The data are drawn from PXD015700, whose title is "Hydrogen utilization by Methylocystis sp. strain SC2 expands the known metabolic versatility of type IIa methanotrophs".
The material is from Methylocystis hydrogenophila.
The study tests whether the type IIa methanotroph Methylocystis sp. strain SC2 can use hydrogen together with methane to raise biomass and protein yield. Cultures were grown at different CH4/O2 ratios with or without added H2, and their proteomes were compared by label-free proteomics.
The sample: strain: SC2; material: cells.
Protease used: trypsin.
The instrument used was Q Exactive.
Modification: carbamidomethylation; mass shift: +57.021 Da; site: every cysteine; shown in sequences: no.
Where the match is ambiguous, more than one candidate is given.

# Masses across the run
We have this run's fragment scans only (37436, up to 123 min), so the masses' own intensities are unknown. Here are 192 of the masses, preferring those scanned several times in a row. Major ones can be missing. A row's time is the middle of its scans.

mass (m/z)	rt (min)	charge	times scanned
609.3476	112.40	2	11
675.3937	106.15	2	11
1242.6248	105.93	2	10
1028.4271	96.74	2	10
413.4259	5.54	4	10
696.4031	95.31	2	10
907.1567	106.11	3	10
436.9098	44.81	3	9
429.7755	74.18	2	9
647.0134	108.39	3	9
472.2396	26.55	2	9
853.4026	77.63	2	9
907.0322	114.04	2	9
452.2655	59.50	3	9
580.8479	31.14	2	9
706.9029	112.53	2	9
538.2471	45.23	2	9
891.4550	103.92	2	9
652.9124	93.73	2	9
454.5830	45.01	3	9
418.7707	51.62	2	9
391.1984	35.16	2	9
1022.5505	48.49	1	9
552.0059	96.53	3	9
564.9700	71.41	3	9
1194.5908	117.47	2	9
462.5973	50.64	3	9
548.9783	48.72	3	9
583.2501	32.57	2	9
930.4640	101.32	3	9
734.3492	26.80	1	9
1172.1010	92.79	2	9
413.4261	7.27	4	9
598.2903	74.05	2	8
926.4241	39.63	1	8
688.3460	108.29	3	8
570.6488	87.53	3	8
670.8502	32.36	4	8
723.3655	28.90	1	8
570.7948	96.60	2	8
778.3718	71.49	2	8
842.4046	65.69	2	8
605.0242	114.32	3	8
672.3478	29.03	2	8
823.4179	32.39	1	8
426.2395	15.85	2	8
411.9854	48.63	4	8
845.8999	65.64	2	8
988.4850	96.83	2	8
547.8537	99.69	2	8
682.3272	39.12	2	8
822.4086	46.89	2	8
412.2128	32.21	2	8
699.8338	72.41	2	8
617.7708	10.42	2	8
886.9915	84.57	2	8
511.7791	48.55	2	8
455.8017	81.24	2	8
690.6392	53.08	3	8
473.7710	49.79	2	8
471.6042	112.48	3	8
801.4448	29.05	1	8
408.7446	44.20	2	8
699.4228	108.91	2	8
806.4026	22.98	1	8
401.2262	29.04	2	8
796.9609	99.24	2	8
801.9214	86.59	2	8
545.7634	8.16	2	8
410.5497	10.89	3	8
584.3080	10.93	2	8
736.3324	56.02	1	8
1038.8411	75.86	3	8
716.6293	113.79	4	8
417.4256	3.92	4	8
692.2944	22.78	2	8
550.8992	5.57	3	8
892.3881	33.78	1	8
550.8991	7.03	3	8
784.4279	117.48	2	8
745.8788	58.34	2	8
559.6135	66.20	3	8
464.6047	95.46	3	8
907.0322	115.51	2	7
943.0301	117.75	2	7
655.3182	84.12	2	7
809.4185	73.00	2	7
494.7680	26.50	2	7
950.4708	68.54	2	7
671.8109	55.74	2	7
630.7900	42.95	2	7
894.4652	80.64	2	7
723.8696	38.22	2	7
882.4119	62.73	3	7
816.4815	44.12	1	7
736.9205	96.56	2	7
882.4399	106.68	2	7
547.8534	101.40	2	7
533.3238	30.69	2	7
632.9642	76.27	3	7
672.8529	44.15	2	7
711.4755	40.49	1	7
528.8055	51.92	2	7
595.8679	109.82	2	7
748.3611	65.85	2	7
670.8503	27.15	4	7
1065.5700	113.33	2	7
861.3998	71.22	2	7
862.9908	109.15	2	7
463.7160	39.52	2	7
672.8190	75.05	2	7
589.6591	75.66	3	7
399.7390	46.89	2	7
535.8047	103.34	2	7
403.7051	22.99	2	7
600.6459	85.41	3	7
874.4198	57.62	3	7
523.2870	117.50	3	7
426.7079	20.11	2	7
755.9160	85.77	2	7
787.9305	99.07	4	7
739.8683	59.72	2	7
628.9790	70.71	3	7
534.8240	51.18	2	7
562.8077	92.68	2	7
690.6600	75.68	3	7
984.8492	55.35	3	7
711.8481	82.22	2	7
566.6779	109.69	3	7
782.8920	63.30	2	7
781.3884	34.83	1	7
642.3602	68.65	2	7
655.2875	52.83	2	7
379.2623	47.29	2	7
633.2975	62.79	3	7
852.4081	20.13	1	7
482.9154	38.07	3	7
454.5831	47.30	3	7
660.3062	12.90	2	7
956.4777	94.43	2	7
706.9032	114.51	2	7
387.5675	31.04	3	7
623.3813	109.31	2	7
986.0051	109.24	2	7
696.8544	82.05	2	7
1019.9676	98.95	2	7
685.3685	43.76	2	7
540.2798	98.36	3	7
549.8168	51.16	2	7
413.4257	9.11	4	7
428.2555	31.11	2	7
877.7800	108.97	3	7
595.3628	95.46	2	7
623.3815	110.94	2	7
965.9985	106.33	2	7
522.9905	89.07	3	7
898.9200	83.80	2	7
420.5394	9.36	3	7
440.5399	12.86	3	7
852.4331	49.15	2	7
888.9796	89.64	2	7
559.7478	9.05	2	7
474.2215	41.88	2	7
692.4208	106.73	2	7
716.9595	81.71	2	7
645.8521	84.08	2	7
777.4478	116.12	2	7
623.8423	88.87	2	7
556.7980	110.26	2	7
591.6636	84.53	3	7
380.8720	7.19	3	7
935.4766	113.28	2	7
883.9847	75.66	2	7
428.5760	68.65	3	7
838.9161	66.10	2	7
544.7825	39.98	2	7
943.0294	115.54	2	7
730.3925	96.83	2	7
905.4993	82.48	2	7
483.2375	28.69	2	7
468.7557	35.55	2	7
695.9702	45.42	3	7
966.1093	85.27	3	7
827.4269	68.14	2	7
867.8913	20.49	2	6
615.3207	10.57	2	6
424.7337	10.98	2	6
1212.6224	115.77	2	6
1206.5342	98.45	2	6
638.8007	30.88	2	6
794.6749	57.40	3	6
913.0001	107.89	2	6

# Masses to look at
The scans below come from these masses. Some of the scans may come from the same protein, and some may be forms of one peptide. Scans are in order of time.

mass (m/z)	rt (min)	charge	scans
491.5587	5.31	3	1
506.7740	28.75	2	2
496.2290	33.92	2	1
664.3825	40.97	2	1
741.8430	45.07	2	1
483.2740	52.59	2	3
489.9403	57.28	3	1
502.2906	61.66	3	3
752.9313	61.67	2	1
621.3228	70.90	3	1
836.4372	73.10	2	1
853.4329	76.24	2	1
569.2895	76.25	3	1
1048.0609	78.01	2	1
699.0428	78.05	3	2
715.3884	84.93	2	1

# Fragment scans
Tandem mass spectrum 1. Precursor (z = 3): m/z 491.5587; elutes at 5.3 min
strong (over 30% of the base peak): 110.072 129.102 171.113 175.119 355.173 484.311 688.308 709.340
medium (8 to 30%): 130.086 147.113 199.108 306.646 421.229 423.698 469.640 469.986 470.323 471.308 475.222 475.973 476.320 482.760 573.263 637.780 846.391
Top hit: PTENNAHPHANDR
Confidence in the match: near certain, 99%
From: Glutamine--fructose-6-phosphate aminotransferase [isomerizing] (glmS, A0ABX6EL91, Methylocystis rosea)
Matched peaks: 709.340 is y6; 110.072 is immonium H; 175.119 is y1; 688.308 is y12 2+; 355.173 is y6 2+; 171.113 is a2; 475.222 is y4; 637.780 is y11 2+; 306.646 is y5 2+; 846.391 is y7; 423.698 is y7 2+; 573.263 is y10 2+; 199.108 is b2

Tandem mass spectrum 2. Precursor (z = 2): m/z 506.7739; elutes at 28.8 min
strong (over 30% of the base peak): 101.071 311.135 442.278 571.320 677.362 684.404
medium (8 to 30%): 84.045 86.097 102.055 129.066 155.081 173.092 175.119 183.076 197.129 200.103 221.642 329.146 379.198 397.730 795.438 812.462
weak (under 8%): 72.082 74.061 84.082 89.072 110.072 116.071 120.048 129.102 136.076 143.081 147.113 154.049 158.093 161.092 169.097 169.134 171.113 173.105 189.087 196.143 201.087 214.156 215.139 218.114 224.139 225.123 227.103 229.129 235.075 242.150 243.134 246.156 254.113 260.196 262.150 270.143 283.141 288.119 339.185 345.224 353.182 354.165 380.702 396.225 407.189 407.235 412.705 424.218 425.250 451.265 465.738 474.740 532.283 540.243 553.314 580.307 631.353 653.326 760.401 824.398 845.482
Top hit: EAQIEPVAR
Confidence in the match: near certain, 99%
From: Glutamine--fructose-6-phosphate aminotransferase [isomerizing] (glmS, A0ABX6EL91, Methylocystis rosea)
Matched peaks: 442.278 is y4; 311.135 is b3-H2O; 571.320 is y5; 684.404 is y6; 101.071 is immonium Q; 397.730 is y7-H2O 2+; 183.076 is b2-H2O; 329.146 is b3; 197.129 is PV internal; 173.092 is a2; 84.045 is immonium E-H2O; 175.119 is y1; 812.462 is y7; 200.103 is AQ internal; 86.097 is immonium L/I; 221.642 is y4 2+; 102.055 is a1; 795.438 is y7-NH3; 424.218 is b4-H2O; 246.156 is y2; 553.314 is y5-H2O; 201.087 is b2; 72.082 is immonium V; 214.156 is QI-CO internal; 243.134 is IE internal; 225.123 is IE-H2O internal; 425.250 is y4-NH3; 242.150 is QI internal; 215.139 is IE-CO internal; 345.224 is y3; 171.113 is VA internal; 169.134 is PV-CO internal; 158.093 is y1-NH3; 229.129 is y2-NH3; 227.103 is EP internal
Probably co-isolated: TSM(+15.99)PEYIR/2 at m/z 506.74, with 189.087 is b2; 451.265 is y3; 580.307 is y4; 677.362 is y5; 824.398 is y6

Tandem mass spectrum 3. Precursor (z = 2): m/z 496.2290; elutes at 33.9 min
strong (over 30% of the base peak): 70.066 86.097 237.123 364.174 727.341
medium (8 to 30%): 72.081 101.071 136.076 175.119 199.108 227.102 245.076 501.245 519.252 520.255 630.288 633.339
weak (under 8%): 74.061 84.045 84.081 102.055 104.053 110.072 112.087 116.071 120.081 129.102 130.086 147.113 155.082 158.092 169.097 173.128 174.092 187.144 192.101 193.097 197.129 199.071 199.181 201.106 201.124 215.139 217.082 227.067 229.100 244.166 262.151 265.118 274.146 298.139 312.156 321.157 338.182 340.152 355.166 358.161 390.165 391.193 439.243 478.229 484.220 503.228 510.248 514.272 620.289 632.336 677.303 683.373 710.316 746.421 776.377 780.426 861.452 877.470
Top hit: TYPEYYR
Confidence in the match: near certain, 99%
From: serine-type D-Ala-D-Ala carboxypeptidase (EHO51_06695, A0A3G8M477, Methylocystis rosea)
Matched peaks: 237.123 is a2; 727.341 is y5; 364.174 is y5 2+; 70.066 is immonium P; 501.245 is y3; 630.288 is y4; 136.076 is immonium Y; 175.119 is y1; 227.102 is PE internal; 199.108 is PE-CO internal; 265.118 is b2; 102.055 is immonium E; 84.045 is immonium E-H2O; 710.316 is y5-NH3; 74.061 is a1; 390.165 is YPE internal; 484.220 is y3-NH3; 338.182 is y2; 158.092 is y1-NH3; 321.157 is y2-NH3; 112.087 is immonium R-NH3; 355.166 is y5-H2O 2+
Probably co-isolated: EDILQESR/2 at m/z 495.25, with 245.076 is b2; 262.151 is y2; 358.161 is b3; 391.193 is y3; 519.252 is y4; 632.336 is y5

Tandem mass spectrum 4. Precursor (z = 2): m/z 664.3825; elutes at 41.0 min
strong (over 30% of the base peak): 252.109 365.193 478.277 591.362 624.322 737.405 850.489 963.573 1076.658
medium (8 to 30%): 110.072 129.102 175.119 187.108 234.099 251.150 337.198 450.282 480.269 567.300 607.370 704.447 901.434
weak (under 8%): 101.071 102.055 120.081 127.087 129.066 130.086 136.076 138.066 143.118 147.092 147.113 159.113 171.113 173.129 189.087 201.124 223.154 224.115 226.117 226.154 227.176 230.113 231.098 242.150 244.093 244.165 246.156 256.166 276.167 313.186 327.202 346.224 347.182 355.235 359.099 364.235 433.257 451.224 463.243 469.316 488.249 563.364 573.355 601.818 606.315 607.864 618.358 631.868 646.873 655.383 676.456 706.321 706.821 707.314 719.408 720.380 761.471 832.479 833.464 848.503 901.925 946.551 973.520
Top hit: GGHLILIGSPHAR
Confidence in the match: near certain, 99%
From: Glutamine--fructose-6-phosphate aminotransferase [isomerizing] (glmS, A0ABX6EL91, Methylocystis rosea)
Matched peaks: 252.109 is b3; 850.489 is y8; 365.193 is b4; 963.573 is y9; 624.322 is y6; 737.405 is y7; 478.277 is b5; 591.362 is b6; 1076.658 is y10; 337.198 is a4; 110.072 is immonium H; 704.447 is b7; 450.282 is a5; 480.269 is y4; 234.099 is b3-H2O; 567.300 is y5; 175.119 is y1; 251.150 is HL internal; 655.383 is precursor-H2O 2+; 224.115 is a3; 563.364 is a6; 223.154 is HL-CO internal; 761.471 is b8; 143.118 is IG-CO internal; 171.113 is IG internal; 573.355 is b6-H2O; 848.503 is b9; 833.464 is y8-NH3; 946.551 is y9-NH3; 227.176 is LI internal; 364.235 is HLI internal; 246.156 is y2; 720.380 is y7-NH3; 832.479 is y8-H2O; 463.243 is y4-NH3; 347.182 is b4-H2O; 606.315 is y6-H2O

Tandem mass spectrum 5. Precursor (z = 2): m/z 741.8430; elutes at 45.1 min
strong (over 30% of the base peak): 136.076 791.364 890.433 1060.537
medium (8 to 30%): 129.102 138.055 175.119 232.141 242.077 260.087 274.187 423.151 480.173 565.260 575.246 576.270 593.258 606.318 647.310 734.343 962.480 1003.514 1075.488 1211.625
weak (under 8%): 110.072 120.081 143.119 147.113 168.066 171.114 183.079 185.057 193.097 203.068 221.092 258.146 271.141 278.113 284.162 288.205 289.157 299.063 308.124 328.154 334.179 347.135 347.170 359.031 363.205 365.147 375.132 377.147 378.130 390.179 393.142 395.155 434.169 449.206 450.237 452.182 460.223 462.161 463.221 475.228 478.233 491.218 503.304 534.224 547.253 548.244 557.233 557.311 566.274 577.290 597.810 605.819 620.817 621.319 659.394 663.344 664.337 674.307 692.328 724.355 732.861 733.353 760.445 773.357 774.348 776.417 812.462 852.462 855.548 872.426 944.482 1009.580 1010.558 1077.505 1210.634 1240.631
Top hit: DSGYGLVGSATQDGR
Confidence in the match: near certain, 99%
From: serine-type D-Ala-D-Ala carboxypeptidase (EHO51_06695, A0A3G8M477, Methylocystis rosea)
Matched peaks: 791.364 is y8; 890.433 is y9; 1060.537 is y11; 136.076 is immonium Y; 232.141 is y2; 734.343 is y7; 593.258 is b6; 242.077 is b3-H2O; 1003.514 is y10; 647.310 is y6; 480.173 is b5; 423.151 is b4; 565.260 is a6; 175.119 is y1; 575.246 is b6-H2O; 576.270 is y5; 260.087 is b3; 395.155 is a4; 193.097 is GY-CO internal; 221.092 is GY internal; 278.113 is GYG internal; 462.161 is b5-H2O; 308.124 is SGY internal; 692.328 is b7; 365.147 is SGYG internal; 185.057 is b2-H2O; 143.119 is GL-CO internal; 171.114 is GL internal; 347.170 is y3; 475.228 is y4; 872.426 is y9-H2O; 773.357 is y8-H2O; 203.068 is b2

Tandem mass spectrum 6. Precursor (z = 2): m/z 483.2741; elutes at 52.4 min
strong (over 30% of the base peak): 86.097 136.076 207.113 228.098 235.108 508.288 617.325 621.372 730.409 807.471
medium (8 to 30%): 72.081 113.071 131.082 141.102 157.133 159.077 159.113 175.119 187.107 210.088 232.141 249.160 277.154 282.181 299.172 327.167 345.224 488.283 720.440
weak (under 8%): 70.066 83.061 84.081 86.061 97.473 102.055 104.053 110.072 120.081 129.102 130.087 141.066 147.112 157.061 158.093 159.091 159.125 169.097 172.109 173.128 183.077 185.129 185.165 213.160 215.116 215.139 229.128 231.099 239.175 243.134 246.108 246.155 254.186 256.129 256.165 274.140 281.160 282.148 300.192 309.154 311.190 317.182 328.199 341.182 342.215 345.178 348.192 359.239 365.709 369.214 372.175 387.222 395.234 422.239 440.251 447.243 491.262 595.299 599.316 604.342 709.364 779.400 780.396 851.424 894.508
Top hit: ASSVLYLGR
Confidence in the match: near certain, 99%
From: Glutamine--fructose-6-phosphate aminotransferase [isomerizing] (glmS, A0ABX6EL91, Methylocystis rosea)
Matched peaks: 621.372 is y5; 508.288 is y4; 136.076 is immonium Y; 86.097 is immonium L/I; 807.471 is y7; 228.098 is b3-H2O; 159.077 is b2; 159.113 is SV-CO internal; 131.082 is a2; 72.081 is immonium V; 345.224 is y3; 720.440 is y6; 175.119 is y1; 327.167 is b4-H2O; 187.107 is SV internal; 232.141 is y2; 249.160 is LY-CO internal; 277.154 is LY internal; 282.181 is SVL-H2O internal; 395.234 is y7-H2O 2+; 256.129 is SSV-H2O internal; 246.108 is b3; 894.508 is y8; 317.182 is a4; 345.178 is b4; 169.097 is SV-H2O internal; 185.165 is VL-CO internal; 158.093 is y1-NH3; 311.190 is y5 2+; 300.192 is SVL internal; 328.199 is y3-NH3; 274.140 is SSV internal; 491.262 is y4-NH3; 141.066 is b2-H2O; 387.222 is SSVL internal; 215.116 is y2-NH3; 604.342 is y5-NH3; 213.160 is VL internal; 440.251 is b5-H2O

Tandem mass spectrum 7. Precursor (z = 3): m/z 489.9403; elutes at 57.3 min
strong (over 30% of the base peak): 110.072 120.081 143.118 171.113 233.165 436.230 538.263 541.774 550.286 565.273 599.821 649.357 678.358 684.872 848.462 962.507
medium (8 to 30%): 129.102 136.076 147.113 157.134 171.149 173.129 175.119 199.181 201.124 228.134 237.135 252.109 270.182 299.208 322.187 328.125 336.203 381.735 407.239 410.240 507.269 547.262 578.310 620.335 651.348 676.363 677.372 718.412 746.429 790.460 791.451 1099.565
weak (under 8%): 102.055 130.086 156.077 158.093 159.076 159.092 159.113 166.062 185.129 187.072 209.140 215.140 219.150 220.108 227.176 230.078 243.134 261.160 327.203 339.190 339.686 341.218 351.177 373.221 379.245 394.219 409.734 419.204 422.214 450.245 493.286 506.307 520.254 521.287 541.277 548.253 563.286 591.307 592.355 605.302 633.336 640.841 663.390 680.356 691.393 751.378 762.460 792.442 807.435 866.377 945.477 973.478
Top hit: VAVVHNGIIENFR
Confidence in the match: near certain, 99%
From: Glutamine--fructose-6-phosphate aminotransferase [isomerizing] (glmS, A0ABX6EL91, Methylocystis rosea)
Matched peaks: 550.286 is y9 2+; 143.118 is a2; 962.507 is y8; 678.358 is y5; 171.113 is b2; 110.072 is immonium H; 565.273 is y4; 684.872 is y12 2+; 120.081 is immonium F; 848.462 is y7; 436.230 is y3; 599.821 is y10 2+; 541.774 is y9-NH3 2+; 649.357 is y11 2+; 175.119 is y1; 1099.565 is y9; 677.372 is b7; 237.135 is VH internal; 252.109 is HN internal; 336.203 is VVH internal; 790.460 is b8; 676.363 is y12-NH3 2+; 199.181 is II-CO internal; 407.239 is AVVH internal; 547.262 is y4-H2O; 270.182 is b3; 322.187 is y2; 215.140 is IE-CO internal; 945.477 is y8-NH3; 158.093 is y1-NH3; 351.177 is VHN internal; 102.055 is immonium E; 548.253 is y4-NH3; 450.245 is VVHN internal; 762.460 is a8; 591.307 is y10-NH3 2+; 640.841 is y11-NH3 2+; 419.204 is y3-NH3; 541.277 is y9-H2O 2+; 339.190 is b7 2+; 339.686 is y5 2+; 422.214 is HNGI internal; 506.307 is b5; 209.140 is VH-CO internal; 243.134 is IE internal; 227.176 is II internal

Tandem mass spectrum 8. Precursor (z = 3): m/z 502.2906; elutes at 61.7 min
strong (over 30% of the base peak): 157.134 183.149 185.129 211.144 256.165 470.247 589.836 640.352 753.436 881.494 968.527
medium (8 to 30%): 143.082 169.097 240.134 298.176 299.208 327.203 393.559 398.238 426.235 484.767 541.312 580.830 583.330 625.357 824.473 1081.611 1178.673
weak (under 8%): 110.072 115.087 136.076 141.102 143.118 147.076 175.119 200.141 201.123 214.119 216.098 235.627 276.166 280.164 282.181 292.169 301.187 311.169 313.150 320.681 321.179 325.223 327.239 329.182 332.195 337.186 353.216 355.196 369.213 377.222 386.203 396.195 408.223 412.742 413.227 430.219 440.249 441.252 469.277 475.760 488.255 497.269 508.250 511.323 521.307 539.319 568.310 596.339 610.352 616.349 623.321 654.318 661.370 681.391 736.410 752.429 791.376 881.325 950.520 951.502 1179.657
Top hit: LAAAPLSGAIGIGHTR
Confidence in the match: near certain, 99%
From: Glutamine--fructose-6-phosphate aminotransferase [isomerizing] (glmS, A0ABX6EL91, Methylocystis rosea)
Matched peaks: 968.527 is y10; 185.129 is b2; 589.836 is y12 2+; 640.352 is y6; 256.165 is b3; 183.149 is PL-CO internal; 157.134 is a2; 211.144 is PL internal; 881.494 is y9; 470.247 is y4; 753.436 is y7; 1081.611 is y11; 426.235 is PLSGA internal; 484.767 is y10 2+; 298.176 is PLS internal; 580.830 is y12-H2O 2+; 583.330 is y5; 625.357 is y13 2+; 824.473 is y8; 169.097 is AP internal; 143.082 is AA internal; 327.203 is b4; 299.208 is a4; 240.134 is AAP internal; 1178.673 is y12; 541.312 is y11 2+; 276.166 is y2; 539.319 is PLSGAI internal; 115.087 is AA-CO internal; 175.119 is y1; 441.252 is y9 2+; 282.181 is APL internal; 214.119 is AAA internal; 320.681 is y6 2+; 110.072 is immonium H; 141.102 is AP-CO internal; 413.227 is y3; 329.182 is LSGA internal; 201.123 is LS internal; 950.520 is y10-H2O; 681.391 is b8; 280.164 is PLS-H2O internal; 355.196 is PLSG internal; 216.098 is SGA internal; 951.502 is y10-NH3; 623.321 is y6-NH3; 396.195 is y3-NH3; 353.216 is AAPL internal; 377.222 is y7 2+; 752.429 is b9; 369.213 is APLS internal; 616.349 is y13-H2O 2+; 475.760 is y10-H2O 2+; 235.627 is y4 2+; 292.169 is y5 2+; 412.742 is y8 2+; 736.410 is y7-NH3; 311.169 is AAAP internal

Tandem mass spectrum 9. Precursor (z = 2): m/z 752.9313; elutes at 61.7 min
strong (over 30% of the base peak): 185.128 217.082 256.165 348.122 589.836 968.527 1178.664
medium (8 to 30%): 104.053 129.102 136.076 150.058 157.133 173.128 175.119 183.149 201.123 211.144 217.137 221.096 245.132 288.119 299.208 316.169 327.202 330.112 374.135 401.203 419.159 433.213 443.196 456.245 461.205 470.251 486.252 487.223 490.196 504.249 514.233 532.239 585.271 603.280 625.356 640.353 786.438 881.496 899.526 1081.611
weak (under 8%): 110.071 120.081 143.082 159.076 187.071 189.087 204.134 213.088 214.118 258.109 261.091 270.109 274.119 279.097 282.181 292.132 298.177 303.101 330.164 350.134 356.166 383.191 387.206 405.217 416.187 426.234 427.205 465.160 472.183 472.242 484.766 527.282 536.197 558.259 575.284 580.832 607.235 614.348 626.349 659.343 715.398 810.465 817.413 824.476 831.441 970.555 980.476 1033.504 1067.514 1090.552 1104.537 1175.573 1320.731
The same neutral mass as scan 8, in a different charge state and at about the same time. Recurring here: scan 8's y8, y9, y10, y10 2+, y11, y12, y12 2+ and y13 2+.
Top hit: LAAAPLSGAIGIGHTR
Confidence in the match: near certain, 99%
From: Glutamine--fructose-6-phosphate aminotransferase [isomerizing] (glmS, A0ABX6EL91, Methylocystis rosea)
Matched peaks: 1178.664 is y12; 256.165 is b3; 589.836 is y12 2+; 968.527 is y10; 185.128 is b2; 881.496 is y9; 640.353 is y6; 327.202 is b4; 299.208 is a4; 625.356 is y13 2+; 1081.611 is y11; 470.251 is y4; 157.133 is a2; 175.119 is y1; 580.832 is y12-H2O 2+; 824.476 is y8; 298.177 is PLS internal; 426.234 is PLSGA internal; 214.118 is AAA internal; 282.181 is APL internal; 110.071 is immonium H; 484.766 is y10 2+; 1320.731 is y14

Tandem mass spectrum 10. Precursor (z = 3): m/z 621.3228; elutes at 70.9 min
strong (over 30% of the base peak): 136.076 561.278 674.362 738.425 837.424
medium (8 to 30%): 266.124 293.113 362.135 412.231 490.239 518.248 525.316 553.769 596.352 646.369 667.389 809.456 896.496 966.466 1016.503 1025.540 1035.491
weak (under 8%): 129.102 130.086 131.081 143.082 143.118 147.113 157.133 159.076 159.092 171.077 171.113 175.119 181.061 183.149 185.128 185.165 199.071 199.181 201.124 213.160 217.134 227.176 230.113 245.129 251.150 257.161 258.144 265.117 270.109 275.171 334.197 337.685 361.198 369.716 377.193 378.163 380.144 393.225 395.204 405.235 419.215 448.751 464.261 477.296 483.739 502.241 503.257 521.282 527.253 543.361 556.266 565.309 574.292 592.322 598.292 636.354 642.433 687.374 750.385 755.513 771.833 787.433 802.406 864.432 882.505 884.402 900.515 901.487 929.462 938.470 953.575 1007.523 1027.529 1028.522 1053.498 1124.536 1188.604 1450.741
Top hit: RAFDAIYESAAAAIHQK
Confidence in the match: near certain, 99%
From: serine-type D-Ala-D-Ala carboxypeptidase (EHO51_06695, A0A3G8M477, Methylocystis rosea)
Matched peaks: 674.362 is b6; 136.076 is immonium Y; 738.425 is y7; 561.278 is b5; 837.424 is b7; 896.496 is y9; 667.389 is y6; 412.231 is y3; 596.352 is y5; 966.466 is b8; 809.456 is y8; 362.135 is YES-H2O internal; 293.113 is YE internal; 490.239 is b4; 646.369 is a6; 1035.491 is b9-H2O; 525.316 is y4; 1025.540 is y10; 553.769 is b10-H2O 2+; 266.124 is HQ internal; 518.248 is b9-H2O 2+; 258.144 is y2-NH3; 419.215 is b7 2+; 275.171 is y2; 129.102 is y1-H2O; 265.117 is YE-CO internal; 1053.498 is b9; 527.253 is b9 2+; 369.716 is y7 2+; 257.161 is y2-H2O; 159.076 is SA internal; 1188.604 is y11; 483.739 is b8 2+; 405.235 is y8 2+; 1124.536 is b10; 448.751 is y9 2+; 938.470 is a8; 1007.523 is y10-H2O; 130.086 is y1-NH3; 230.113 is SAA internal; 147.113 is y1; 598.292 is b11 2+; 334.197 is y6 2+; 380.144 is YES internal; 393.225 is AAIH internal; 395.204 is y3-NH3; 251.150 is IH internal; 1450.741 is b14; 131.081 is SA-CO internal; 143.082 is AA internal; 185.128 is AI internal; 337.685 is b6 2+; 157.133 is AI-CO internal

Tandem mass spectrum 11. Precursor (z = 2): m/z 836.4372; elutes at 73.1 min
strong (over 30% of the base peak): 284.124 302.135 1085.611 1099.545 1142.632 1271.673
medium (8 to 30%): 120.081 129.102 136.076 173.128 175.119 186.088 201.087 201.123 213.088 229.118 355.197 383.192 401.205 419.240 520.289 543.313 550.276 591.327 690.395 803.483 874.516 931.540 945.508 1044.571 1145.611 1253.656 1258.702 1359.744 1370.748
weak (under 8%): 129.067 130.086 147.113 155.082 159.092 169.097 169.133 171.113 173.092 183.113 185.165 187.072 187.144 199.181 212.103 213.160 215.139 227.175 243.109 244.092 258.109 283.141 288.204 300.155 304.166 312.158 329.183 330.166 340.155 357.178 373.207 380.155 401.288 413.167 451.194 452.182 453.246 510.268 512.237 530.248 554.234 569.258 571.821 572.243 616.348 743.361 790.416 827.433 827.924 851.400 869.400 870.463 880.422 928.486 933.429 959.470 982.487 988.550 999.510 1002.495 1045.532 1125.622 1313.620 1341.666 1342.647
Top hit: AETVEGPGGAIVATPFR
Confidence in the match: near certain, 99%
From: MBL fold metallo-hydrolase (EHO51_06870, A0A3G8M3G5, Methylocystis rosea)
Matched peaks: 1142.632 is y12; 1085.611 is y11; 1271.673 is y13; 284.124 is b3-H2O; 302.135 is b3; 419.240 is y3; 690.395 is y6; 383.192 is b4-H2O; 591.327 is y5; 201.087 is b2; 175.119 is y1; 201.123 is TV internal; 803.483 is y7; 173.128 is TV-CO internal; 931.540 is y9; 520.289 is y4; 401.205 is b4; 120.081 is immonium F; 543.313 is y11 2+; 1370.748 is y14; 874.516 is y8; 229.118 is VE internal; 186.088 is GGA internal; 173.092 is a2; 571.821 is y12 2+; 569.258 is b6-H2O; 988.550 is y10; 512.237 is b5-H2O; 330.166 is ETV internal; 312.158 is ETV-H2O internal; 827.924 is precursor-NH3 2+; 185.165 is IV-CO internal; 183.113 is TV-H2O internal; 827.433 is precursor-H2O 2+; 213.160 is IV internal; 530.248 is b5; 373.207 is a4; 212.103 is GPG internal; 869.400 is b10; 187.072 is EG internal; 155.082 is GP internal; 129.067 is GA internal; 283.141 is PGGA internal; 171.113 is VA internal; 851.400 is b10-H2O; 982.487 is b11

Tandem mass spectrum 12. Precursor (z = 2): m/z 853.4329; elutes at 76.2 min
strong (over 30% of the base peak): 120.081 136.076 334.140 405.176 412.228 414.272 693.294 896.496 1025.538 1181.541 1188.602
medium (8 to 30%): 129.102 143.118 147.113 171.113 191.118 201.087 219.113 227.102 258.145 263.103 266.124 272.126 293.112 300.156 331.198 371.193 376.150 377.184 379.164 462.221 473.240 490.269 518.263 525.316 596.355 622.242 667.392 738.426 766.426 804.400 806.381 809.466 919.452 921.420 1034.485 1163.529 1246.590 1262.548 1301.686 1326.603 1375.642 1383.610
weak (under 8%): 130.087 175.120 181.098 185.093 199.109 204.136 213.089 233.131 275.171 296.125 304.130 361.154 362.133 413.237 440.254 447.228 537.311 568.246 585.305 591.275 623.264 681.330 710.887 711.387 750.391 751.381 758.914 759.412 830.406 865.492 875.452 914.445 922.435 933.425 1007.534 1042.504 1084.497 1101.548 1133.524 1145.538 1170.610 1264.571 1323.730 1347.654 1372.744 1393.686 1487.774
Compared with scan 10, this peptide measures about 156.10 Da lighter. Shared peaks include scan 10's y4, y5, y6, y7, y8, y9, y10 and y11. Shifted by that mass: that scan's b4 to 334.140 (b3 here), b5 to 405.176 (b4 here), b6 to 518.263 (b5 here), b7 to 681.330 (b6 here).
Top hit: AFDAIYESAAAAIHQK
Confidence in the match: near certain, 99%
From: serine-type D-Ala-D-Ala carboxypeptidase (EHO51_06695, A0A3G8M477, Methylocystis rosea)
Matched peaks: 1188.602 is y11; 405.176 is b4; 334.140 is b3; 120.081 is immonium F; 896.496 is y9; 1025.538 is y10; 412.228 is y3; 1181.541 is b12; 136.076 is immonium Y; 1163.529 is b12-H2O; 738.426 is y7; 191.118 is a2; 809.466 is y8; 219.113 is b2; 1301.686 is y12; 667.392 is y6; 377.184 is a4; 596.355 is y5; 518.263 is b5; 300.156 is DAI internal; 490.269 is a5; 525.316 is y4; 258.145 is y2-NH3; 147.113 is y1; 129.102 is y1-H2O; 263.103 is FD internal; 266.124 is HQ internal; 293.112 is YE internal; 275.171 is y2; 1007.534 is y10-H2O; 447.228 is FDAI internal; 681.330 is b6; 130.087 is y1-NH3
Probably co-isolated: SSFGYEDLLACGEEK/2 at m/z 852.87, with 379.164 is b4; 462.221 is y4; 919.452 is y8; 1034.485 is y9; 1383.610 is y12

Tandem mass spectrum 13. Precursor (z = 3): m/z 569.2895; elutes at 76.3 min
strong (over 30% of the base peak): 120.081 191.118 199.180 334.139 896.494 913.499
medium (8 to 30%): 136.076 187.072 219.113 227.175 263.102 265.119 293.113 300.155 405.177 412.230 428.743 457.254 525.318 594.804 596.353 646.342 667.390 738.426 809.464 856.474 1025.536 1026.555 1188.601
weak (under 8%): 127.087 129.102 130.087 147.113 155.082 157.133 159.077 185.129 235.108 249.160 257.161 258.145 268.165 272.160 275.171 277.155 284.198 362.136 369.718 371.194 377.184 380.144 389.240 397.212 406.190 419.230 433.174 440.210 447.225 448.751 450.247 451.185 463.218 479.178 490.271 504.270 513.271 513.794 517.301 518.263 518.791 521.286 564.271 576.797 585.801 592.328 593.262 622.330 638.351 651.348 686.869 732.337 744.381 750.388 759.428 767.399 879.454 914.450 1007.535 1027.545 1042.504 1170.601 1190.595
Same neutral mass as scan 12, in a different charge state and at about the same time. Shared peaks include scan 12's y4, y5, y6, y7, y8, y9, y10 and y11.
Top hit: AFDAIYESAAAAIHQK
Confidence in the match: near certain, 99%
From: serine-type D-Ala-D-Ala carboxypeptidase (EHO51_06695, A0A3G8M477, Methylocystis rosea)
Matched peaks: 120.081 is immonium F; 191.118 is a2; 896.494 is y9; 334.139 is b3; 412.230 is y3; 136.076 is immonium Y; 738.426 is y7; 1188.601 is y11; 1025.536 is y10; 300.155 is DAI internal; 667.390 is y6; 219.113 is b2; 596.353 is y5; 293.113 is YE internal; 809.464 is y8; 594.804 is y11 2+; 265.119 is YE-CO internal; 263.102 is FD internal; 405.177 is b4; 525.318 is y4; 187.072 is DA internal; 249.160 is IY-CO internal; 157.133 is AI-CO internal; 275.171 is y2; 448.751 is y9 2+; 277.155 is IY internal; 744.381 is y14 2+; 380.144 is YES internal; 362.136 is YES-H2O internal; 651.348 is y12 2+; 147.113 is y1; 258.145 is y2-NH3; 159.077 is SA internal; 257.161 is y2-H2O; 185.129 is AI internal; 513.271 is y10 2+; 377.184 is a4; 463.218 is DAIY internal; 1007.535 is y10-H2O; 235.108 is FD-CO internal; 369.718 is y7 2+; 130.087 is y1-NH3; 518.263 is b5; 585.801 is y11-H2O 2+; 129.102 is y1-H2O; 451.185 is YESA internal; 504.270 is y10-H2O 2+; 686.869 is y13 2+; 450.247 is AIHQ internal; 447.225 is FDAI internal; 1170.601 is y11-H2O

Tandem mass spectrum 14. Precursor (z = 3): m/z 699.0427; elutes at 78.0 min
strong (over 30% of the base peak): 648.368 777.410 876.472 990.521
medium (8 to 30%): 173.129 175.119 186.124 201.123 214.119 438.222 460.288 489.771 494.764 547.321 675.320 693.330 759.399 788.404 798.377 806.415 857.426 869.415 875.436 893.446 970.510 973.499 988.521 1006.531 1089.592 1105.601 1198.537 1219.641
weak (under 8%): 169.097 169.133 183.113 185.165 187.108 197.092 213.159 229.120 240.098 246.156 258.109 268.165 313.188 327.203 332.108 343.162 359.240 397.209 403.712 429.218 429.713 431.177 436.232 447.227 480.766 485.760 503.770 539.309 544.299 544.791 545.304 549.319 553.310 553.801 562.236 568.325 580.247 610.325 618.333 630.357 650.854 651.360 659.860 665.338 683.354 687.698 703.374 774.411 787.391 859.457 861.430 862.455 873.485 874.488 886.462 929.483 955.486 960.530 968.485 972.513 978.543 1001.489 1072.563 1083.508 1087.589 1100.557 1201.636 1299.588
Top hit: EQGQHILSIVNVETSTIAR
Confidence in the match: near certain, 99%
From: Glutamine--fructose-6-phosphate aminotransferase [isomerizing] (glmS, A0ABX6EL91, Methylocystis rosea)
Matched peaks: 777.410 is y7; 648.368 is y6; 990.521 is y9; 876.472 is y8; 875.436 is b8-H2O; 988.521 is b9-H2O; 547.321 is y5; 893.446 is b8; 1006.531 is b9; 214.119 is VN internal; 1105.601 is b10; 186.124 is VN-CO internal; 806.415 is b7; 759.399 is y7-H2O; 693.330 is b6; 788.404 is b7-H2O; 201.123 is LS internal; 175.119 is y1; 460.288 is y4; 438.222 is b8-H2O 2+; 1089.592 is y10; 173.129 is LS-CO internal; 1219.641 is b11; 675.320 is b6-H2O; 973.499 is y9-NH3; 494.764 is b9-H2O 2+; 246.156 is y2; 972.513 is y9-H2O; 359.240 is y3; 240.098 is b2-H2O; 580.247 is b5; 447.227 is b8 2+; 562.236 is b5-H2O; 610.325 is b11 2+; 1087.589 is b10-H2O; 503.770 is b9 2+; 1072.563 is y10-NH3; 659.860 is b12 2+; 665.338 is a6; 651.360 is b12-H2O 2+ 13C; 1201.636 is b11-H2O; 343.162 is NVE internal; 650.854 is b12-H2O 2+; 258.109 is b2; 229.120 is VE internal; 183.113 is LS-H2O internal; 859.457 is y8-NH3; 978.543 is a9; 403.712 is b7 2+; 327.203 is IVN internal; 545.304 is y10 2+; 630.357 is y6-H2O; 544.791 is b10-NH3 2+; 213.159 is IV internal; 313.188 is VNV internal; 436.232 is GQHI internal; 544.299 is b10-H2O 2+; 185.165 is IV-CO internal

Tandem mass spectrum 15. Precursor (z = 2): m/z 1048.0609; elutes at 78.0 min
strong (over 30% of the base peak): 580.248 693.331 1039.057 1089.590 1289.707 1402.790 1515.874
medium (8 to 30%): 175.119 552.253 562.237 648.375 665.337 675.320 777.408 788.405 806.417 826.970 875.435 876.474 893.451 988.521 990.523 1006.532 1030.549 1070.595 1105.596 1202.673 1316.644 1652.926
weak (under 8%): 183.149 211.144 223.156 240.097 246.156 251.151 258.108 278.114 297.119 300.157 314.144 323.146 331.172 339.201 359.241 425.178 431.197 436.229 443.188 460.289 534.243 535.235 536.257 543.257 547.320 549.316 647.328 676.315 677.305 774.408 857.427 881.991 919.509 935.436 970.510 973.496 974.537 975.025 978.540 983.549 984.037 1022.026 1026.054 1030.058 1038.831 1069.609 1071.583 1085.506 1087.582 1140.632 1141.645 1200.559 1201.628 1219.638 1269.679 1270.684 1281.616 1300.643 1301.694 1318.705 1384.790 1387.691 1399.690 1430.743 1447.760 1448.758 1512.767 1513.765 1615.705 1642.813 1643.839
The same neutral mass as scan 14, at another charge and at about the same time. Recurring here: scan 14's y2, y3, y4, y5, y7, y8, y9 and y10.
Top hit: EQGQHILSIVNVETSTIAR
Confidence in the match: near certain, 99%
From: Glutamine--fructose-6-phosphate aminotransferase [isomerizing] (glmS, A0ABX6EL91, Methylocystis rosea)
Matched peaks: 1402.790 is y13; 1039.057 is precursor-H2O 2+; 1289.707 is y12; 693.331 is b6; 1089.590 is y10; 1515.874 is y14; 580.248 is b5; 990.523 is y9; 806.417 is b7; 1202.673 is y11; 562.237 is b5-H2O; 826.970 is y15 2+; 675.320 is b6-H2O; 665.337 is a6; 777.408 is y7; 988.521 is b9-H2O; 1652.926 is y15; 788.405 is b7-H2O; 875.435 is b8-H2O; 552.253 is a5; 876.474 is y8; 175.119 is y1; 1105.596 is b10; 893.451 is b8; 1006.532 is b9; 919.509 is y17 2+; 1318.705 is b12; 246.156 is y2; 975.025 is y18-NH3 2+; 251.151 is HI internal; 240.097 is b2-H2O; 1219.638 is b11; 323.146 is GQH internal; 223.156 is HI-CO internal; 443.188 is b4; 547.320 is y5; 314.144 is QGQ internal; 1087.582 is b10-H2O; 436.229 is GQHI internal; 974.537 is y18-H2O 2+; 1384.790 is y13-H2O; 1071.583 is y10-H2O; 297.119 is b3-H2O; 258.108 is b2; 460.289 is y4; 425.178 is b4-H2O; 881.991 is y16-H2O 2+; 973.496 is y9-NH3; 1448.758 is b13 13C; 1201.628 is b11-H2O; 1447.760 is b13; 978.540 is a9; 359.241 is y3; 1301.694 is b12-NH3

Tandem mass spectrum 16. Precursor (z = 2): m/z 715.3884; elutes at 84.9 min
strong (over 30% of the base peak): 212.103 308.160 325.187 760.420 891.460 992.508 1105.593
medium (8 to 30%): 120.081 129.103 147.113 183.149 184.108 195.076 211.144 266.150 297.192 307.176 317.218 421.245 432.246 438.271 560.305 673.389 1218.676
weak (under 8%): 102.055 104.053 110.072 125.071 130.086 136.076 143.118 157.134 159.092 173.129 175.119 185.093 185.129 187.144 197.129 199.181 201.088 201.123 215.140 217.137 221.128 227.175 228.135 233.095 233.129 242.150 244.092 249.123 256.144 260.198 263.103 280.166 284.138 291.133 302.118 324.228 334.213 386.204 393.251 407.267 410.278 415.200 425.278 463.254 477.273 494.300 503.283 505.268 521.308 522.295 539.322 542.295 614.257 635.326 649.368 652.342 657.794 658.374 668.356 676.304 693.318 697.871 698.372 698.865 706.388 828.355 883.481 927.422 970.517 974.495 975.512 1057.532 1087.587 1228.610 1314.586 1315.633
Top hit: NPLLTMSIGADGLK
Confidence in the match: near certain, 99%
From: serine-type D-Ala-D-Ala carboxypeptidase (EHO51_06695, A0A3G8M477, Methylocystis rosea)
Matched peaks: 992.508 is y10; 325.187 is b3; 1105.593 is y11; 212.103 is b2; 308.160 is b3-NH3; 760.420 is y8; 891.460 is y9; 560.305 is y6; 317.218 is y3; 307.176 is b3-H2O; 211.144 is PL internal; 438.271 is b4; 673.389 is y7; 183.149 is PL-CO internal; 147.113 is y1; 1218.676 is y12; 421.245 is b4-NH3; 195.076 is b2-NH3; 184.108 is a2; 432.246 is y4; 297.192 is a3; 129.103 is y1-H2O; 658.374 is y13 2+; 503.283 is y5; 1087.587 is y11-H2O; 199.181 is LL-CO internal; 324.228 is PLL internal; 521.308 is b5-H2O; 130.086 is y1-NH3; 974.495 is y10-H2O; 522.295 is b5-NH3; 173.129 is SI-CO internal; 539.322 is b5; 706.388 is precursor-H2O 2+; 201.123 is SI internal; 215.140 is LT internal; 649.368 is y13-H2O 2+; 410.278 is a4; 260.198 is y2; 227.175 is LL internal; 197.129 is LT-H2O internal; 104.053 is immonium M; 233.095 is TM internal; 244.092 is GAD internal; 187.144 is LT-CO internal; 242.150 is IGA internal; 425.278 is PLLT internal; 542.295 is y6-H2O

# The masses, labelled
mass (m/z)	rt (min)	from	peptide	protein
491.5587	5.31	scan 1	PTENNAHPHANDR	glmS
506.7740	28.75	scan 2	EAQIEPVAR	glmS
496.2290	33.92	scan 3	TYPEYYR	serine-type D-Ala-D-Ala carboxypeptidase (A0A3G8M477)
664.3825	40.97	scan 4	GGHLILIGSPHAR	glmS
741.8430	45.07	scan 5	DSGYGLVGSATQDGR	serine-type D-Ala-D-Ala carboxypeptidase (A0A3G8M477)
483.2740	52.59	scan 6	ASSVLYLGR	glmS
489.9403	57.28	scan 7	VAVVHNGIIENFR	glmS
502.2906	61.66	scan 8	LAAAPLSGAIGIGHTR	glmS
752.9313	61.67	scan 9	LAAAPLSGAIGIGHTR	glmS
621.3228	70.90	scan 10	RAFDAIYESAAAAIHQK	serine-type D-Ala-D-Ala carboxypeptidase (A0A3G8M477)
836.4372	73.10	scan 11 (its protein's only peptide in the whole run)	AETVEGPGGAIVATPFR	MBL fold metallo-hydrolase (A0A3G8M3G5) (rests on one peptide)
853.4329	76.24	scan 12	AFDAIYESAAAAIHQK	serine-type D-Ala-D-Ala carboxypeptidase (A0A3G8M477)
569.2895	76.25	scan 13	AFDAIYESAAAAIHQK	serine-type D-Ala-D-Ala carboxypeptidase (A0A3G8M477)
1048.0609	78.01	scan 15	EQGQHILSIVNVETSTIAR	glmS
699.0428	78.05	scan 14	EQGQHILSIVNVETSTIAR	glmS
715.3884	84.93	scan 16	NPLLTMSIGADGLK	serine-type D-Ala-D-Ala carboxypeptidase (A0A3G8M477)

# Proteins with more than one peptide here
- Scans 1, 2, 4, 6, 7, 8, 9, 14 and 15: 7 peptides of Glutamine--fructose-6-phosphate aminotransferase [isomerizing] (glmS, A0ABX6EL91, Methylocystis rosea). These scans cover residues 58-73, 80-105, 363-381, 450-458, 463-471 and 539-551 of its 609 residues.
- Scans 3, 5, 10, 12, 13 and 16: 5 peptides of serine-type D-Ala-D-Ala carboxypeptidase (EHO51_06695, A0A3G8M477, Methylocystis rosea). These scans cover residues 190-196, 214-227, 234-248 and 374-390 of its 395 residues.